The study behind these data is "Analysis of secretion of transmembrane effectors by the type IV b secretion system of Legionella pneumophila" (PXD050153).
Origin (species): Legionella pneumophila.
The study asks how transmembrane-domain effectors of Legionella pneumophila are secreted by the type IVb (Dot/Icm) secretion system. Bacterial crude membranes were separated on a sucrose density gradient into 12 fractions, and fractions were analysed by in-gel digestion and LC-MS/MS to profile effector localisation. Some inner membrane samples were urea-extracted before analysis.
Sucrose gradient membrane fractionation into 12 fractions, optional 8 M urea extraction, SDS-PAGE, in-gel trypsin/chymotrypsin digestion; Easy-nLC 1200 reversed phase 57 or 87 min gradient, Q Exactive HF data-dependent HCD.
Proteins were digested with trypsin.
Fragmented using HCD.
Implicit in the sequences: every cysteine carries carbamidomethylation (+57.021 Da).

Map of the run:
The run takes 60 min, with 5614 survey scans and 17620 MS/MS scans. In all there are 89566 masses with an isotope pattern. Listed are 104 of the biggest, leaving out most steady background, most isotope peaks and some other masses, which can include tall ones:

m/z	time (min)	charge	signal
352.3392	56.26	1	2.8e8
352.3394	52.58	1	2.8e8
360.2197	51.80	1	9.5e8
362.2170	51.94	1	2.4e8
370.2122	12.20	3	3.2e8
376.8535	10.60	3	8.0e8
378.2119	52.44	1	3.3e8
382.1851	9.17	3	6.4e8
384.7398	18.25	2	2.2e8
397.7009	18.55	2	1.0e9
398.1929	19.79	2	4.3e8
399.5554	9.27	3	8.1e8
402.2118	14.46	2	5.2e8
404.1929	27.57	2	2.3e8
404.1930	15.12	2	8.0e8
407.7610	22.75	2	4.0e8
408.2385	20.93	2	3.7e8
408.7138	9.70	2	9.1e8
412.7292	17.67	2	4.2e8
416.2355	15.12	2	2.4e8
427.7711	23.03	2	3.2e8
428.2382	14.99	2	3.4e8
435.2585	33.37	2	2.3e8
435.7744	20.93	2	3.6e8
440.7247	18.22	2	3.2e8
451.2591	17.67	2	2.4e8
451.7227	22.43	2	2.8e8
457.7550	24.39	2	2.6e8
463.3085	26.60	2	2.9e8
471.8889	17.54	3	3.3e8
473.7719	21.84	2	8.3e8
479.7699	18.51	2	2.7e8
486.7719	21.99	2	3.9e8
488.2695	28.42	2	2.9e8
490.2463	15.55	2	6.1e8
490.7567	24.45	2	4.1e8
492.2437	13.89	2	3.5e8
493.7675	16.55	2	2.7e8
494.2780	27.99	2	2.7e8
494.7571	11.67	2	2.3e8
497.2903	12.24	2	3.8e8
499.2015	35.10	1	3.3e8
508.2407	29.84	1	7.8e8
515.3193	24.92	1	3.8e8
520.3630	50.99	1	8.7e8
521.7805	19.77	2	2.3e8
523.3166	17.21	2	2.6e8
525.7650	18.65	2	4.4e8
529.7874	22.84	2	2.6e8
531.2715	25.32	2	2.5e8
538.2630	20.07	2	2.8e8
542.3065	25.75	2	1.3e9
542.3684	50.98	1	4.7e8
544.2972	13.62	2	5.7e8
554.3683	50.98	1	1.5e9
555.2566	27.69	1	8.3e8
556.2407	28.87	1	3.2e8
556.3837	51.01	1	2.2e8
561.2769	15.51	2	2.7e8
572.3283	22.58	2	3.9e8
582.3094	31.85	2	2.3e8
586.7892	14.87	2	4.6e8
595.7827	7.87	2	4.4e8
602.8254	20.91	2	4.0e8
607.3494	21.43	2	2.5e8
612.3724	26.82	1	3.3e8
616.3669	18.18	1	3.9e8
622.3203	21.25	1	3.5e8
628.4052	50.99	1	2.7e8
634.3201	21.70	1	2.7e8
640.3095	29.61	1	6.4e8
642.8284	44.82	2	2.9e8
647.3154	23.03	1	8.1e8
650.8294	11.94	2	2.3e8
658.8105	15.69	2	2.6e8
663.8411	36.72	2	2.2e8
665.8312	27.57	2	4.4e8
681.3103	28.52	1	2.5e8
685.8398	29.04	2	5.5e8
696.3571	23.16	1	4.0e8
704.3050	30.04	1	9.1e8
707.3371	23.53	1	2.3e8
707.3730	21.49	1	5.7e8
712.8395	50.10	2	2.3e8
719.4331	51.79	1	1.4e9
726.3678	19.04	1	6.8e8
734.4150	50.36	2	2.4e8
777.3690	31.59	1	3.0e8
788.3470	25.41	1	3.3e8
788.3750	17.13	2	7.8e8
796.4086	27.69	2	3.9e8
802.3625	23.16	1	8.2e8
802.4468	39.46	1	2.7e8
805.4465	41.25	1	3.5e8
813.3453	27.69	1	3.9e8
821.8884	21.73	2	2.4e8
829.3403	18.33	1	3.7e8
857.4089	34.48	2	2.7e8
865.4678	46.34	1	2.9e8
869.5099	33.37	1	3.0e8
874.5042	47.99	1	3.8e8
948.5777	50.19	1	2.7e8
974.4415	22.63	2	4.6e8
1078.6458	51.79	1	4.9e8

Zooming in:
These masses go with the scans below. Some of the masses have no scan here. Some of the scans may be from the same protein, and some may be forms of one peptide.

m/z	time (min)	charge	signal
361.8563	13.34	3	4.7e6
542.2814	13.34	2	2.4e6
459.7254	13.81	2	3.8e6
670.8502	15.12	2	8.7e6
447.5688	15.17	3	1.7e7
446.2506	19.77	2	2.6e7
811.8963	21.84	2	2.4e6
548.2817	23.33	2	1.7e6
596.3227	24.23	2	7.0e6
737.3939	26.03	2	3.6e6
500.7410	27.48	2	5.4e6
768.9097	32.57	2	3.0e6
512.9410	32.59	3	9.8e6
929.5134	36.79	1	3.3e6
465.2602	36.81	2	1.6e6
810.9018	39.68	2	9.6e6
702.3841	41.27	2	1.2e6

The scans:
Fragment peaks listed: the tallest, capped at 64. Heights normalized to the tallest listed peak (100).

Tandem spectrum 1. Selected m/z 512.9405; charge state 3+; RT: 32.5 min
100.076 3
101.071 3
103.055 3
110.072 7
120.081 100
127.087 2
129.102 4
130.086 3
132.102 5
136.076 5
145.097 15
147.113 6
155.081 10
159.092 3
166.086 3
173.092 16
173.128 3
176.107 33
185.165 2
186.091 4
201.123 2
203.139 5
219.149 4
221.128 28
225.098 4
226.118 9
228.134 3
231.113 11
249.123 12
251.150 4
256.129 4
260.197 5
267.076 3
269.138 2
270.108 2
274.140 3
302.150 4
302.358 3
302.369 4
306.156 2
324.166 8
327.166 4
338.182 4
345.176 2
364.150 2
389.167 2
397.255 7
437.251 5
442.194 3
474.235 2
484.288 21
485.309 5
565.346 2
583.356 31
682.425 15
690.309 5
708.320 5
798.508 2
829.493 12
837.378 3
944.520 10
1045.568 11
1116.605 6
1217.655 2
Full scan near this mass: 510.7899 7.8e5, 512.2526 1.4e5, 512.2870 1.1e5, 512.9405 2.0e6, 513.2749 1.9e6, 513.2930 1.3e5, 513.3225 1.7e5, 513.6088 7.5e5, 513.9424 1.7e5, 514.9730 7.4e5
Ion assignments: 147.113 is y1, 260.197 is y2, 397.255 is y3, 484.288 is y4, 583.356 is y5, 682.425 is y6, 829.493 is y7, 944.520 is y8, 1045.568 is y9, 1116.605 is y10, 1217.655 is y11, 249.123 is b2, 708.320 is b7, 129.102 is y1-H2O, 130.086 is y1-NH3, 565.346 is y5-H2O, 231.113 is b2-H2O, 302.150 is b3-H2O, 474.235 is b5-H2O, 690.309 is b7-H2O, 837.378 is b8-H2O, 221.128 is a2, 145.097 is internal-TA-CO, 155.081 is internal-TA-H2O, 173.092 is internal-TA, 225.098 is internal-SH, 251.150 is internal-HI, 256.129 is internal-TAT-H2O, 274.140 is internal-TAT, 306.156 is internal-VSH-H2O, 324.166 is internal-VSH, 338.182 is internal-SHI, 345.176 is internal-TATA, 364.150 is internal-TDF, 389.167 is internal-TATD, 437.251 is internal-VSHI, 110.072 is imm. H, 120.081 is imm. F
Interpretation: FTATATDFVVSHIK
Conf.: 99%
Source protein: Uncharacterized protein in pal 5'region (P26880)

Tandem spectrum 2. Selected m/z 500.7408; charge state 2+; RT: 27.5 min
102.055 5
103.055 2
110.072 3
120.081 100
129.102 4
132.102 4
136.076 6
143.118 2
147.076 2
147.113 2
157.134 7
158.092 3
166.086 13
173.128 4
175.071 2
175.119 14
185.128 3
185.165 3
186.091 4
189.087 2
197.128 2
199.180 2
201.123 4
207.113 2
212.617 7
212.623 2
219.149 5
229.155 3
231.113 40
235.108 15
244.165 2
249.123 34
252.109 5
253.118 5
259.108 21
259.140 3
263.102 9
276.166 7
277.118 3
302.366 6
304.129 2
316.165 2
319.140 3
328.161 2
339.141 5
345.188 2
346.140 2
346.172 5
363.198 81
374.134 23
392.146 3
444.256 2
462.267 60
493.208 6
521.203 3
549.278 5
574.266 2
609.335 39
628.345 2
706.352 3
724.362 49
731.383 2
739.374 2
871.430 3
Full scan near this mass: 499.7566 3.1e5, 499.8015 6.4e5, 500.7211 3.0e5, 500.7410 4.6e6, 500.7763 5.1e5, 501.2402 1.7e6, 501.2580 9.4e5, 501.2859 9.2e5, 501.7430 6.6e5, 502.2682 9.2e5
Ion assignments: 175.119 is y1, 276.166 is y2, 363.198 is y3, 462.267 is y4, 609.335 is y5, 724.362 is y6, 871.430 is y7, 277.118 is b2, 392.146 is b3, 158.092 is y1-NH3, 259.140 is y2-NH3, 345.188 is y3-H2O, 346.172 is y3-NH3, 444.256 is y4-H2O, 706.352 is y6-H2O, 259.108 is b2-H2O, 374.134 is b3-H2O, 521.203 is b4-H2O, 102.055 is a1, 249.123 is a2, 189.087 is internal-ST, 235.108 is internal-FD-CO, 263.102 is internal-FD, 120.081 is imm. F
Interpretation: EFDFVSTR
Conf.: 99%
Source protein: Uncharacterized protein (lpg0771, Q5ZXG0)

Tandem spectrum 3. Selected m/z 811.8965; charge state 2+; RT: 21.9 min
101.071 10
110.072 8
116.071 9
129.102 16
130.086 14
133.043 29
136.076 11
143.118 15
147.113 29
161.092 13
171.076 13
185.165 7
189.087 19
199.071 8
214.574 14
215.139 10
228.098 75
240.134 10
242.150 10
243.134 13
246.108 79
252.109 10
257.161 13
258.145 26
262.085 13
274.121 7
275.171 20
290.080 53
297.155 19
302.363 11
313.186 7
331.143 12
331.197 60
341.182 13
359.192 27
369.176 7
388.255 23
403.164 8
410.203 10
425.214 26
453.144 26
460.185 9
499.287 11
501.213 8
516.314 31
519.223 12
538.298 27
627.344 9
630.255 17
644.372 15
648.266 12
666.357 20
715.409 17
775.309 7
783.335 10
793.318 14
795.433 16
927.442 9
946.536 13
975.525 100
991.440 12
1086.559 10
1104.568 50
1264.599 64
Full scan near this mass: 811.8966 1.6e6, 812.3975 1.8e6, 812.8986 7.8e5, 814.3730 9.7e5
Ion assignments: 147.113 is y1, 275.171 is y2, 388.255 is y3, 516.314 is y4, 644.372 is y5, 715.409 is y6, 975.525 is y8, 1104.568 is y9, 1264.599 is y10, 189.087 is b2, 246.108 is b3, 359.192 is b4, 519.223 is b5, 648.266 is b6, 129.102 is y1-H2O, 130.086 is y1-NH3, 257.161 is y2-H2O, 258.145 is y2-NH3, 499.287 is y4-NH3, 627.344 is y5-NH3, 795.433 is y7-NH3, 1086.559 is y9-H2O, 171.076 is b2-H2O, 228.098 is b3-H2O, 341.182 is b4-H2O, 501.213 is b5-H2O, 630.255 is b6-H2O, 793.318 is b7-H2O, 161.092 is a2, 331.197 is a4, 242.150 is internal-QL, 262.085 is internal-CE-CO, 274.121 is internal-LC, 290.080 is internal-CE, 297.155 is internal-PAQ, 331.143 is internal-GLC, 403.164 is internal-LCE, 425.214 is internal-PAQQ, 453.144 is internal-CEY, 460.185 is internal-GLCE, 538.298 is internal-PAQQL, 666.357 is internal-PAQQLQ, 101.071 is imm. Q, 133.043 is imm. C(cam), 136.076 is imm. Y
Interpretation: TSGLCEYPAQQLQK
Conf.: 99%
Source protein: GH3 auxin-responsive promoter family protein (NCTC12000_02371, A0A378K755)

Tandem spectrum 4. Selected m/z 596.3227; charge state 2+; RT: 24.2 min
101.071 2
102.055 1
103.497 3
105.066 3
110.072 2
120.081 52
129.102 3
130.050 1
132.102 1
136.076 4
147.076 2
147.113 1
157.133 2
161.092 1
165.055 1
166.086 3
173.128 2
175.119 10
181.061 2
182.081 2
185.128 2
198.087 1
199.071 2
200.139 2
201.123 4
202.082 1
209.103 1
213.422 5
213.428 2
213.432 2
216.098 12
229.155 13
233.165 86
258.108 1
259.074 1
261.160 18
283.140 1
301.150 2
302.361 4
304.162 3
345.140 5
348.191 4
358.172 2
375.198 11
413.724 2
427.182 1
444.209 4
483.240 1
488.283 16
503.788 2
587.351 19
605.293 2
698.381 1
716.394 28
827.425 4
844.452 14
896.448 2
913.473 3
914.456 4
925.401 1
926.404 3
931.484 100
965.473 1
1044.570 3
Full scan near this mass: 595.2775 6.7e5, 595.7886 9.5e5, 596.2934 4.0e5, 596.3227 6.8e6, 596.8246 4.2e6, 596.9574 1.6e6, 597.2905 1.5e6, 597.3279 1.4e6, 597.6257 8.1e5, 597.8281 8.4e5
Ion assignments: 175.119 is y1, 304.162 is y2, 375.198 is y3, 488.283 is y4, 587.351 is y5, 716.394 is y6, 844.452 is y7, 931.484 is y8, 1044.570 is y9, 261.160 is b2, 348.191 is b3, 605.293 is b5, 358.172 is y3-NH3, 698.381 is y6-H2O, 827.425 is y7-NH3, 413.724 is y7-H2O 2+, 913.473 is y8-H2O, 914.456 is y8-NH3, 233.165 is a2, 157.133 is internal-IA-CO, 173.128 is internal-IS-CO, 185.128 is internal-IA, 198.087 is internal-SQ-H2O, 201.123 is internal-IS, 216.098 is internal-SQ, 258.108 is internal-QE, 345.140 is internal-SQE, 444.209 is internal-SQEV, 101.071 is imm. Q, 102.055 is imm. E, 120.081 is imm. F
Interpretation: FISQEVIAER
Conf.: 99%
Source protein: GH3 auxin-responsive promoter family protein (NCTC12000_02371, A0A378K755)

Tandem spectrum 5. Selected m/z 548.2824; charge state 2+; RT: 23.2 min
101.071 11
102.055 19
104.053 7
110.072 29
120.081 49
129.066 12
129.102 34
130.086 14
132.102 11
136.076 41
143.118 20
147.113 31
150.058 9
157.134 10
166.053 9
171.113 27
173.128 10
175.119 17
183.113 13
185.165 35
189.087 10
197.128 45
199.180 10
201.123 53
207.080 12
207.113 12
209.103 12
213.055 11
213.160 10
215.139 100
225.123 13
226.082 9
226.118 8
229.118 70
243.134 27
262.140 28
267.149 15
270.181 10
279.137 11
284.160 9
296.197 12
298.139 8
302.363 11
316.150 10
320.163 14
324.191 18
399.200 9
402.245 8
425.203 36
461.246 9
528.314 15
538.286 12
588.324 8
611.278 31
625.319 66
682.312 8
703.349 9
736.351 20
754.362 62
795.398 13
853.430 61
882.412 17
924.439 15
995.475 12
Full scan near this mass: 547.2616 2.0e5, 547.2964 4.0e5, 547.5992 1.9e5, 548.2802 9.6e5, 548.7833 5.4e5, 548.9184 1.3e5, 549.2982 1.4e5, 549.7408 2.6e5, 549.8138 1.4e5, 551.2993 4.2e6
Ion assignments: 147.113 is y1, 262.140 is y2, 425.203 is y3, 538.286 is y4, 625.319 is y5, 754.362 is y6, 853.430 is y7, 243.134 is b2, 129.102 is y1-H2O, 130.086 is y1-NH3, 736.351 is y6-H2O, 225.123 is b2-H2O, 324.191 is b3-H2O, 102.055 is a1, 215.139 is a2, 173.128 is internal-SL-CO, 183.113 is internal-SL-H2O, 185.165 is internal-IV-CO, 201.123 is internal-SL, 213.160 is internal-IV, 229.118 is internal-VE, 298.139 is internal-VES-H2O, 316.150 is internal-VES, 136.076 is imm. Y
Interpretation: EIVESLYDK
Conf.: 99%
Source protein: Uncharacterized protein (lpg0771, Q5ZXG0)

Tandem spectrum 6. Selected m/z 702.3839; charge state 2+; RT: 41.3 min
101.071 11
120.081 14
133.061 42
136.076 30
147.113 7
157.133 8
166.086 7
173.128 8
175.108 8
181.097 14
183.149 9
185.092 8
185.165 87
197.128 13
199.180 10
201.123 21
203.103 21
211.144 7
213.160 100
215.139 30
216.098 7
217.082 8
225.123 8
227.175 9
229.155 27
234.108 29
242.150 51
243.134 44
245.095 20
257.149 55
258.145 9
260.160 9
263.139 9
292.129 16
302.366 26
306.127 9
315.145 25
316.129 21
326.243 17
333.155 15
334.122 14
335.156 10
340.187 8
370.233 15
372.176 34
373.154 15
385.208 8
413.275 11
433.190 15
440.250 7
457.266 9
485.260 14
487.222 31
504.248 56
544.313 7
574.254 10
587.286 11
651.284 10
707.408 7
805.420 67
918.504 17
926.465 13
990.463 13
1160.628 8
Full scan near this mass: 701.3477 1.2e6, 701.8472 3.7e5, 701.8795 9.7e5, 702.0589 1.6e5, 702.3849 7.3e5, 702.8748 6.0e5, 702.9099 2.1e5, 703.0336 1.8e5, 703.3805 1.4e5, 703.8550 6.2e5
Ion assignments: 805.420 is y7, 918.504 is y8, 1160.628 is y10, 243.134 is b2, 372.176 is b3, 485.260 is b4, 225.123 is b2-H2O, 215.139 is a2, 457.266 is a4, 120.081 is imm. F
Interpretation: IEEIIPSIEFGR with an M+1 precursor
Conf.: 60%
Source protein: Transcription termination/antitermination protein NusA (nusA, A0A2S6EU60), if the peptide is right

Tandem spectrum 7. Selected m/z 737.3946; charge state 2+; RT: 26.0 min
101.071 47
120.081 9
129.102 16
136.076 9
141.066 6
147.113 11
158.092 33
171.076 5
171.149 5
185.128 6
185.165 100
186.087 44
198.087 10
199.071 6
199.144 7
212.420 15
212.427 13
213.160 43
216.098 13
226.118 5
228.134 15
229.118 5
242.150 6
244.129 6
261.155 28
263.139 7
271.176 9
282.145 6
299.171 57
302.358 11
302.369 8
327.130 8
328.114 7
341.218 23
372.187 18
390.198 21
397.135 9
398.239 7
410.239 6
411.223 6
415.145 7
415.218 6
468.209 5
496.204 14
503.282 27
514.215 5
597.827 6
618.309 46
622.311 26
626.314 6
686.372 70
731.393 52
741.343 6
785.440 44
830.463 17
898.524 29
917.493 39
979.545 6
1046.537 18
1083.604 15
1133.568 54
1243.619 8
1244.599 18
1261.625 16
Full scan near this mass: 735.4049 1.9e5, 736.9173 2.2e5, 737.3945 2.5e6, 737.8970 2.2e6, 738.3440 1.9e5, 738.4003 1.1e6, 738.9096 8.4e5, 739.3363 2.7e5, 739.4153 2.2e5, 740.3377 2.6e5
Ion assignments: 147.113 is y1, 261.155 is y2, 390.198 is y3, 503.282 is y4, 618.309 is y5, 731.393 is y6, 830.463 is y7, 917.493 is y8, 1046.537 is y9, 1133.568 is y10, 1261.625 is y11, 213.160 is b2, 341.218 is b3, 129.102 is y1-H2O, 244.129 is y2-NH3, 372.187 is y3-H2O, 1243.619 is y11-H2O, 1244.599 is y11-NH3, 622.311 is y11-H2O 2+, 410.239 is b4-H2O, 411.223 is b4-NH3, 626.314 is b6-H2O, 185.165 is a2, 198.087 is internal-QS-H2O, 216.098 is internal-QS, 228.134 is internal-VQ, 229.118 is internal-ID, 415.218 is internal-SVID, 101.071 is imm. Q
Interpretation: LVQSESVIDIENK
Conf.: 99%
Source protein: Uncharacterized protein (lpg0771, Q5ZXG0)

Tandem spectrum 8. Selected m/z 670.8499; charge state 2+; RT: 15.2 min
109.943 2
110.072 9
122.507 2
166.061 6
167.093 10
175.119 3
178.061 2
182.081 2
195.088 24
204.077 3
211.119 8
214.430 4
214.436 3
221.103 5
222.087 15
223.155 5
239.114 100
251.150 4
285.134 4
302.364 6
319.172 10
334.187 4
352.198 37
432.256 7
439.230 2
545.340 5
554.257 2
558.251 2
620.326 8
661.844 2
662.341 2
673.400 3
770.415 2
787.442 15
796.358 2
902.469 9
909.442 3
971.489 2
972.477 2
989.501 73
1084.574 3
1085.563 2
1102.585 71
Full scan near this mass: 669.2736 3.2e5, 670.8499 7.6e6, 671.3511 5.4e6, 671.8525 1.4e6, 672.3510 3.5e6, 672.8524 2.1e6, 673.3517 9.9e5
Ion assignments: 175.119 is y1, 319.172 is y3, 432.256 is y4, 545.340 is y5, 673.400 is y6, 787.442 is y7, 902.469 is y8, 989.501 is y9, 1102.585 is y10, 620.326 is y11 2+, 239.114 is b2, 352.198 is b3, 439.230 is b4, 554.257 is b5, 796.358 is b7, 909.442 is b8, 770.415 is y7-NH3, 971.489 is y9-H2O, 972.477 is y9-NH3, 1084.574 is y10-H2O, 1085.563 is y10-NH3, 221.103 is b2-H2O, 334.187 is b3-H2O, 211.119 is a2, 661.844 is precursor-H2O 2+, 662.341 is precursor-NH3 2+, 223.155 is internal-HI-CO, 251.150 is internal-HI, 110.072 is imm. H
Interpretation: THISDNQIIGSR
Conf.: 99%
Source protein: Uncharacterized protein in pal 5'region (P26880)

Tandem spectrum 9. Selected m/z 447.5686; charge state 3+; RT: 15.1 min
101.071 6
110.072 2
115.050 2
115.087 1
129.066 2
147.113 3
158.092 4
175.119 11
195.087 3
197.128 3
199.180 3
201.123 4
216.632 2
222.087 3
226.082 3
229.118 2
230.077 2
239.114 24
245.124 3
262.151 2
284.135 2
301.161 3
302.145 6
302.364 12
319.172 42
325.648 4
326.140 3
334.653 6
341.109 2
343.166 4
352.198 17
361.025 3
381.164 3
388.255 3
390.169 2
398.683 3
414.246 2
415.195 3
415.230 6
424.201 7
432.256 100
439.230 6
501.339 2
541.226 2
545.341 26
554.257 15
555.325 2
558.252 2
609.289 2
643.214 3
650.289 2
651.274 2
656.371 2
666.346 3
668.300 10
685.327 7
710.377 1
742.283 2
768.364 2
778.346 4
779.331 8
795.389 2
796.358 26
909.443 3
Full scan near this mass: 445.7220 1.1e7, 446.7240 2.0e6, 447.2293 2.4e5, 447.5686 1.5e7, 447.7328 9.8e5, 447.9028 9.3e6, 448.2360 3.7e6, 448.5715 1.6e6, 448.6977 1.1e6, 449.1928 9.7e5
The same neutral mass as scan 8, at another charge and at about the same time. Shared peaks include scan 8's b4, b5, b7, b8, y1, y3, y4 and y5.
Ion assignments: 175.119 is y1, 262.151 is y2, 319.172 is y3, 432.256 is y4, 216.632 is y4 2+, 545.341 is y5, 239.114 is b2, 352.198 is b3, 439.230 is b4, 554.257 is b5, 668.300 is b6, 334.653 is b6 2+, 796.358 is b7, 398.683 is b7 2+, 909.443 is b8, 158.092 is y1-NH3, 245.124 is y2-NH3, 301.161 is y3-H2O, 302.145 is y3-NH3, 414.246 is y4-H2O, 415.230 is y4-NH3, 656.371 is y6-NH3, 650.289 is b6-H2O, 651.274 is b6-NH3, 325.648 is b6-H2O 2+, 326.140 is b6-NH3 2+, 778.346 is b7-H2O, 779.331 is b7-NH3, 390.169 is b7-NH3 2+, 768.364 is a7, 201.123 is internal-IS, 230.077 is internal-DN, 101.071 is imm. Q, 110.072 is imm. H
Interpretation: THISDNQIIGSR
Conf.: 99%
Source protein: Uncharacterized protein in pal 5'region (P26880)

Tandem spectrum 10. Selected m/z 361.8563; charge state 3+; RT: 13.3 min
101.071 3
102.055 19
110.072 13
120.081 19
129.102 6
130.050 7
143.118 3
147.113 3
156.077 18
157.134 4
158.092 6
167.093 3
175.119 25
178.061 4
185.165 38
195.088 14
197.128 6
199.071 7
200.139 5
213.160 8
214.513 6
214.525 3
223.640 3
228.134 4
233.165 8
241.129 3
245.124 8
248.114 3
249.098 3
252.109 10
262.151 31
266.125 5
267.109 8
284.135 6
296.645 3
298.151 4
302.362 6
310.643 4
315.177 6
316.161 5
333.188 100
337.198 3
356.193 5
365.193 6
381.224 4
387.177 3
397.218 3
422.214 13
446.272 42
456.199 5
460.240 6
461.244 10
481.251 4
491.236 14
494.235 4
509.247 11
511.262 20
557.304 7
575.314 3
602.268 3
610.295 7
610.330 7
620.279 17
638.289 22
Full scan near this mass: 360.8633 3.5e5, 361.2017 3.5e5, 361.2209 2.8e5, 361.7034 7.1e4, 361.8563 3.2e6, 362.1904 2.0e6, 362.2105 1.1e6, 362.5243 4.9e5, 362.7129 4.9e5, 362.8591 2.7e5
Ion assignments: 175.119 is y1, 262.151 is y2, 333.188 is y3, 446.272 is y4, 223.640 is y4 2+, 575.314 is y5, 195.088 is b2, 252.109 is b3, 365.193 is b4, 422.214 is b5, 509.247 is b6, 638.289 is b7, 158.092 is y1-NH3, 245.124 is y2-NH3, 315.177 is y3-H2O, 316.161 is y3-NH3, 557.304 is y5-H2O, 491.236 is b6-H2O, 620.279 is b7-H2O, 310.643 is b7-H2O 2+, 167.093 is a2, 337.198 is a4, 481.251 is a6, 610.295 is a7, 228.134 is internal-GLG, 102.055 is imm. E, 110.072 is imm. H
Interpretation: GHGLGSELASR
Conf.: 99%
Source protein: GNAT family N-acetyltransferase (I8Y58_002580, A0AAN5KSY5)

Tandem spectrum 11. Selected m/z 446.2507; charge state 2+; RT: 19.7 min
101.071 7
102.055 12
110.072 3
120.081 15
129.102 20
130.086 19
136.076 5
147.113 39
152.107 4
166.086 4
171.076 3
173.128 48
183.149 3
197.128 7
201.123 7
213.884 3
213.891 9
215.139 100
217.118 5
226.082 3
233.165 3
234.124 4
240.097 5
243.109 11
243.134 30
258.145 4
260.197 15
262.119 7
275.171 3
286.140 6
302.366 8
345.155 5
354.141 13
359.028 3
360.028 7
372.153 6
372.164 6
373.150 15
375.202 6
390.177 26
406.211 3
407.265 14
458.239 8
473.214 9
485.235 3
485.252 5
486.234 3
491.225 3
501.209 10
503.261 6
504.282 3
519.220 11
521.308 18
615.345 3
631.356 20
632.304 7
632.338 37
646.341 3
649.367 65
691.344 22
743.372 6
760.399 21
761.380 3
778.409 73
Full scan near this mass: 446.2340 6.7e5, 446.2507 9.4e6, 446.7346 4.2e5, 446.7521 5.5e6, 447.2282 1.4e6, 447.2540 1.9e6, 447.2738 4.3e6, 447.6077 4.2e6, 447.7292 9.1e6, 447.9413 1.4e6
Ion assignments: 147.113 is y1, 260.197 is y2, 407.265 is y3, 521.308 is y4, 649.367 is y5, 778.409 is y6, 243.134 is b2, 485.235 is b4, 632.304 is b5, 129.102 is y1-H2O, 130.086 is y1-NH3, 504.282 is y4-NH3, 632.338 is y5-NH3, 760.399 is y6-H2O, 761.380 is y6-NH3, 215.139 is a2, 234.124 is internal-NF-CO, 243.109 is internal-QN, 262.119 is internal-NF, 354.141 is internal-EQN-H2O, 372.153 is internal-EQN, 375.202 is internal-NFI, 390.177 is internal-QNF, 503.261 is internal-QNFI, 519.220 is internal-EQNF, 101.071 is imm. Q, 102.055 is imm. E, 120.081 is imm. F
Interpretation: LEQNFIK
Conf.: 99%
Source protein: Uncharacterized protein in pal 5'region (P26880)

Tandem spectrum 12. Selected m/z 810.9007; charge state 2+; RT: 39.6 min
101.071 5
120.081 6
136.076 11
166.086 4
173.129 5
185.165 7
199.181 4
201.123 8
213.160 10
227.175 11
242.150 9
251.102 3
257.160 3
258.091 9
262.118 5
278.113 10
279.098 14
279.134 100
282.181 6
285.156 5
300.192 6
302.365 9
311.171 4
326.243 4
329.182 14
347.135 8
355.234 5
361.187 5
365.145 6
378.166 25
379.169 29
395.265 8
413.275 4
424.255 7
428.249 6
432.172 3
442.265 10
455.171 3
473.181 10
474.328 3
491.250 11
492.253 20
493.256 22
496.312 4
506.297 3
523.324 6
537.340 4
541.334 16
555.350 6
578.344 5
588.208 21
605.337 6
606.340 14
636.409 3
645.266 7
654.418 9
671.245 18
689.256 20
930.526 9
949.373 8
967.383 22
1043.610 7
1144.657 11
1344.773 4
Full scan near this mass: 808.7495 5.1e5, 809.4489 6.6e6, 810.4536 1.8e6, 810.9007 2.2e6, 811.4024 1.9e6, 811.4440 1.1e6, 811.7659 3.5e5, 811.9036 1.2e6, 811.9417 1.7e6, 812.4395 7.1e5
Ion assignments: 279.134 is y2, 967.383 is y8, 213.160 is b2, 300.192 is b3, 413.275 is b4, 541.334 is b5, 654.418 is b6, 949.373 is y8-H2O, 282.181 is b3-H2O, 395.265 is b4-H2O, 523.324 is b5-H2O, 636.409 is b6-H2O, 185.165 is a2, 311.171 is internal-SLQ-H2O, 329.182 is internal-SLQ, 355.234 is internal-LQI, 428.249 is internal-VSLQ, 432.172 is internal-SQDT, 442.265 is internal-SLQI, 473.181 is internal-PCSQ, 588.208 is internal-PCSQD, 689.256 is internal-PCSQDT, 101.071 is imm. Q, 136.076 is imm. Y
Interpretation: IVSLQIPCSQDTPY
Conf.: 90%
Source protein: Uncharacterized protein in pal 5'region (P26880)

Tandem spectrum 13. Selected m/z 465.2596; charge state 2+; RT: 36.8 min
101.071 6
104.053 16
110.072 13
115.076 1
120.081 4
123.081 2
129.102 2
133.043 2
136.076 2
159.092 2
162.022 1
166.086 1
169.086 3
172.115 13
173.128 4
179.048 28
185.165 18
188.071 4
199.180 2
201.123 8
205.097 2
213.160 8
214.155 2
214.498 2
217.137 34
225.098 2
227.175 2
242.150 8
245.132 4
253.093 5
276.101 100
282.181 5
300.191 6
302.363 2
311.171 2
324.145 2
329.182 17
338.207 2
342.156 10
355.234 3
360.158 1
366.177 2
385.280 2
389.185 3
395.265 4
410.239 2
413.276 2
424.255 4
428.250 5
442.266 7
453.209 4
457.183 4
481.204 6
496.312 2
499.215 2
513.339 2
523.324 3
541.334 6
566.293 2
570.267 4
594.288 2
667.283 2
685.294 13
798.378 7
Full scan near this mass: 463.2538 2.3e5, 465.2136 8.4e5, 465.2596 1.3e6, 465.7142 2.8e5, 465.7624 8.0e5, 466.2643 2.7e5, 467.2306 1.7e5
Compared with scan 12, the neutral mass is about 691.28 Da lighter. Shared peaks include that scan's b2, b3, b4 and b5. Moved by the same mass: scan 12's y8 to 276.101 (y2 here).
Ion assignments: 179.048 is y1, 276.101 is y2, 389.185 is y3, 213.160 is b2, 300.191 is b3, 413.276 is b4, 541.334 is b5, 282.181 is b3-H2O, 395.265 is b4-H2O, 523.324 is b5-H2O, 185.165 is a2, 385.280 is a4, 513.339 is a5, 173.128 is internal-SL-CO, 201.123 is internal-SL, 214.155 is internal-LQ-CO, 242.150 is internal-LQ, 311.171 is internal-SLQ-H2O, 329.182 is internal-SLQ, 355.234 is internal-LQI, 428.250 is internal-VSLQ, 442.266 is internal-SLQI, 101.071 is imm. Q, 133.043 is imm. C(cam)
Interpretation: IVSLQIPC
Conf.: 99%
Source protein: Uncharacterized protein in pal 5'region (P26880)

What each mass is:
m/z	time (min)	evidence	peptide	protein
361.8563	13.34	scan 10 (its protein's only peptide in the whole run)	GHGLGSELASR	GNAT family N-acetyltransferase (A0AAN5KSY5) (rests on one peptide)
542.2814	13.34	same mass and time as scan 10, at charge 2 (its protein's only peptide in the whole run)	GHGLGSELASR	GNAT family N-acetyltransferase (A0AAN5KSY5) (rests on one peptide)
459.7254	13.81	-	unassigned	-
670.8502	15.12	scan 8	THISDNQIIGSR	Uncharacterized protein in pal 5'region (P26880)
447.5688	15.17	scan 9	THISDNQIIGSR	Uncharacterized protein in pal 5'region (P26880)
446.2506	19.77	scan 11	LEQNFIK	Uncharacterized protein in pal 5'region (P26880)
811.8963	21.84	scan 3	TSGLCEYPAQQLQK	GH3 auxin-responsive promoter family protein (A0A378K755)
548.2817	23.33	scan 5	EIVESLYDK	Uncharacterized protein (Q5ZXG0)
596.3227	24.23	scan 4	FISQEVIAER	GH3 auxin-responsive promoter family protein (A0A378K755)
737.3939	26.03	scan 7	LVQSESVIDIENK	Uncharacterized protein (Q5ZXG0)
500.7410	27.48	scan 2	EFDFVSTR	Uncharacterized protein (Q5ZXG0)
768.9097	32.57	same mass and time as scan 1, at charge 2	FTATATDFVVSHIK	Uncharacterized protein in pal 5'region (P26880)
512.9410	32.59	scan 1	FTATATDFVVSHIK	Uncharacterized protein in pal 5'region (P26880)
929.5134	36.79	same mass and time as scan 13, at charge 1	IVSLQIPC	Uncharacterized protein in pal 5'region (P26880)
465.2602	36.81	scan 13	IVSLQIPC	Uncharacterized protein in pal 5'region (P26880)
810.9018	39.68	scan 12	IVSLQIPCSQDTPY	Uncharacterized protein in pal 5'region (P26880)
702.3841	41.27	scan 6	IEEIIPSIEFGR with an M+1 precursor (uncertain)	nusA, if the peptide is right

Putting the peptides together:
- Scans 1, 8, 9, 11, 12 and 13: 5 peptides of Uncharacterized protein in pal 5'region (P26880). These scans cover residues 30-36, 50-75 and 88-101 of its 103 residues.
- Scans 2, 5 and 7: 3 peptides of Uncharacterized protein (lpg0771, Q5ZXG0). These scans cover residues 79-86, 236-244 and 540-552 of its 564 residues.
- Scans 3 and 4: 2 peptides of GH3 auxin-responsive promoter family protein (NCTC12000_02371, A0A378K755). These scans cover residues 280-293 and 500-509 of its 509 residues.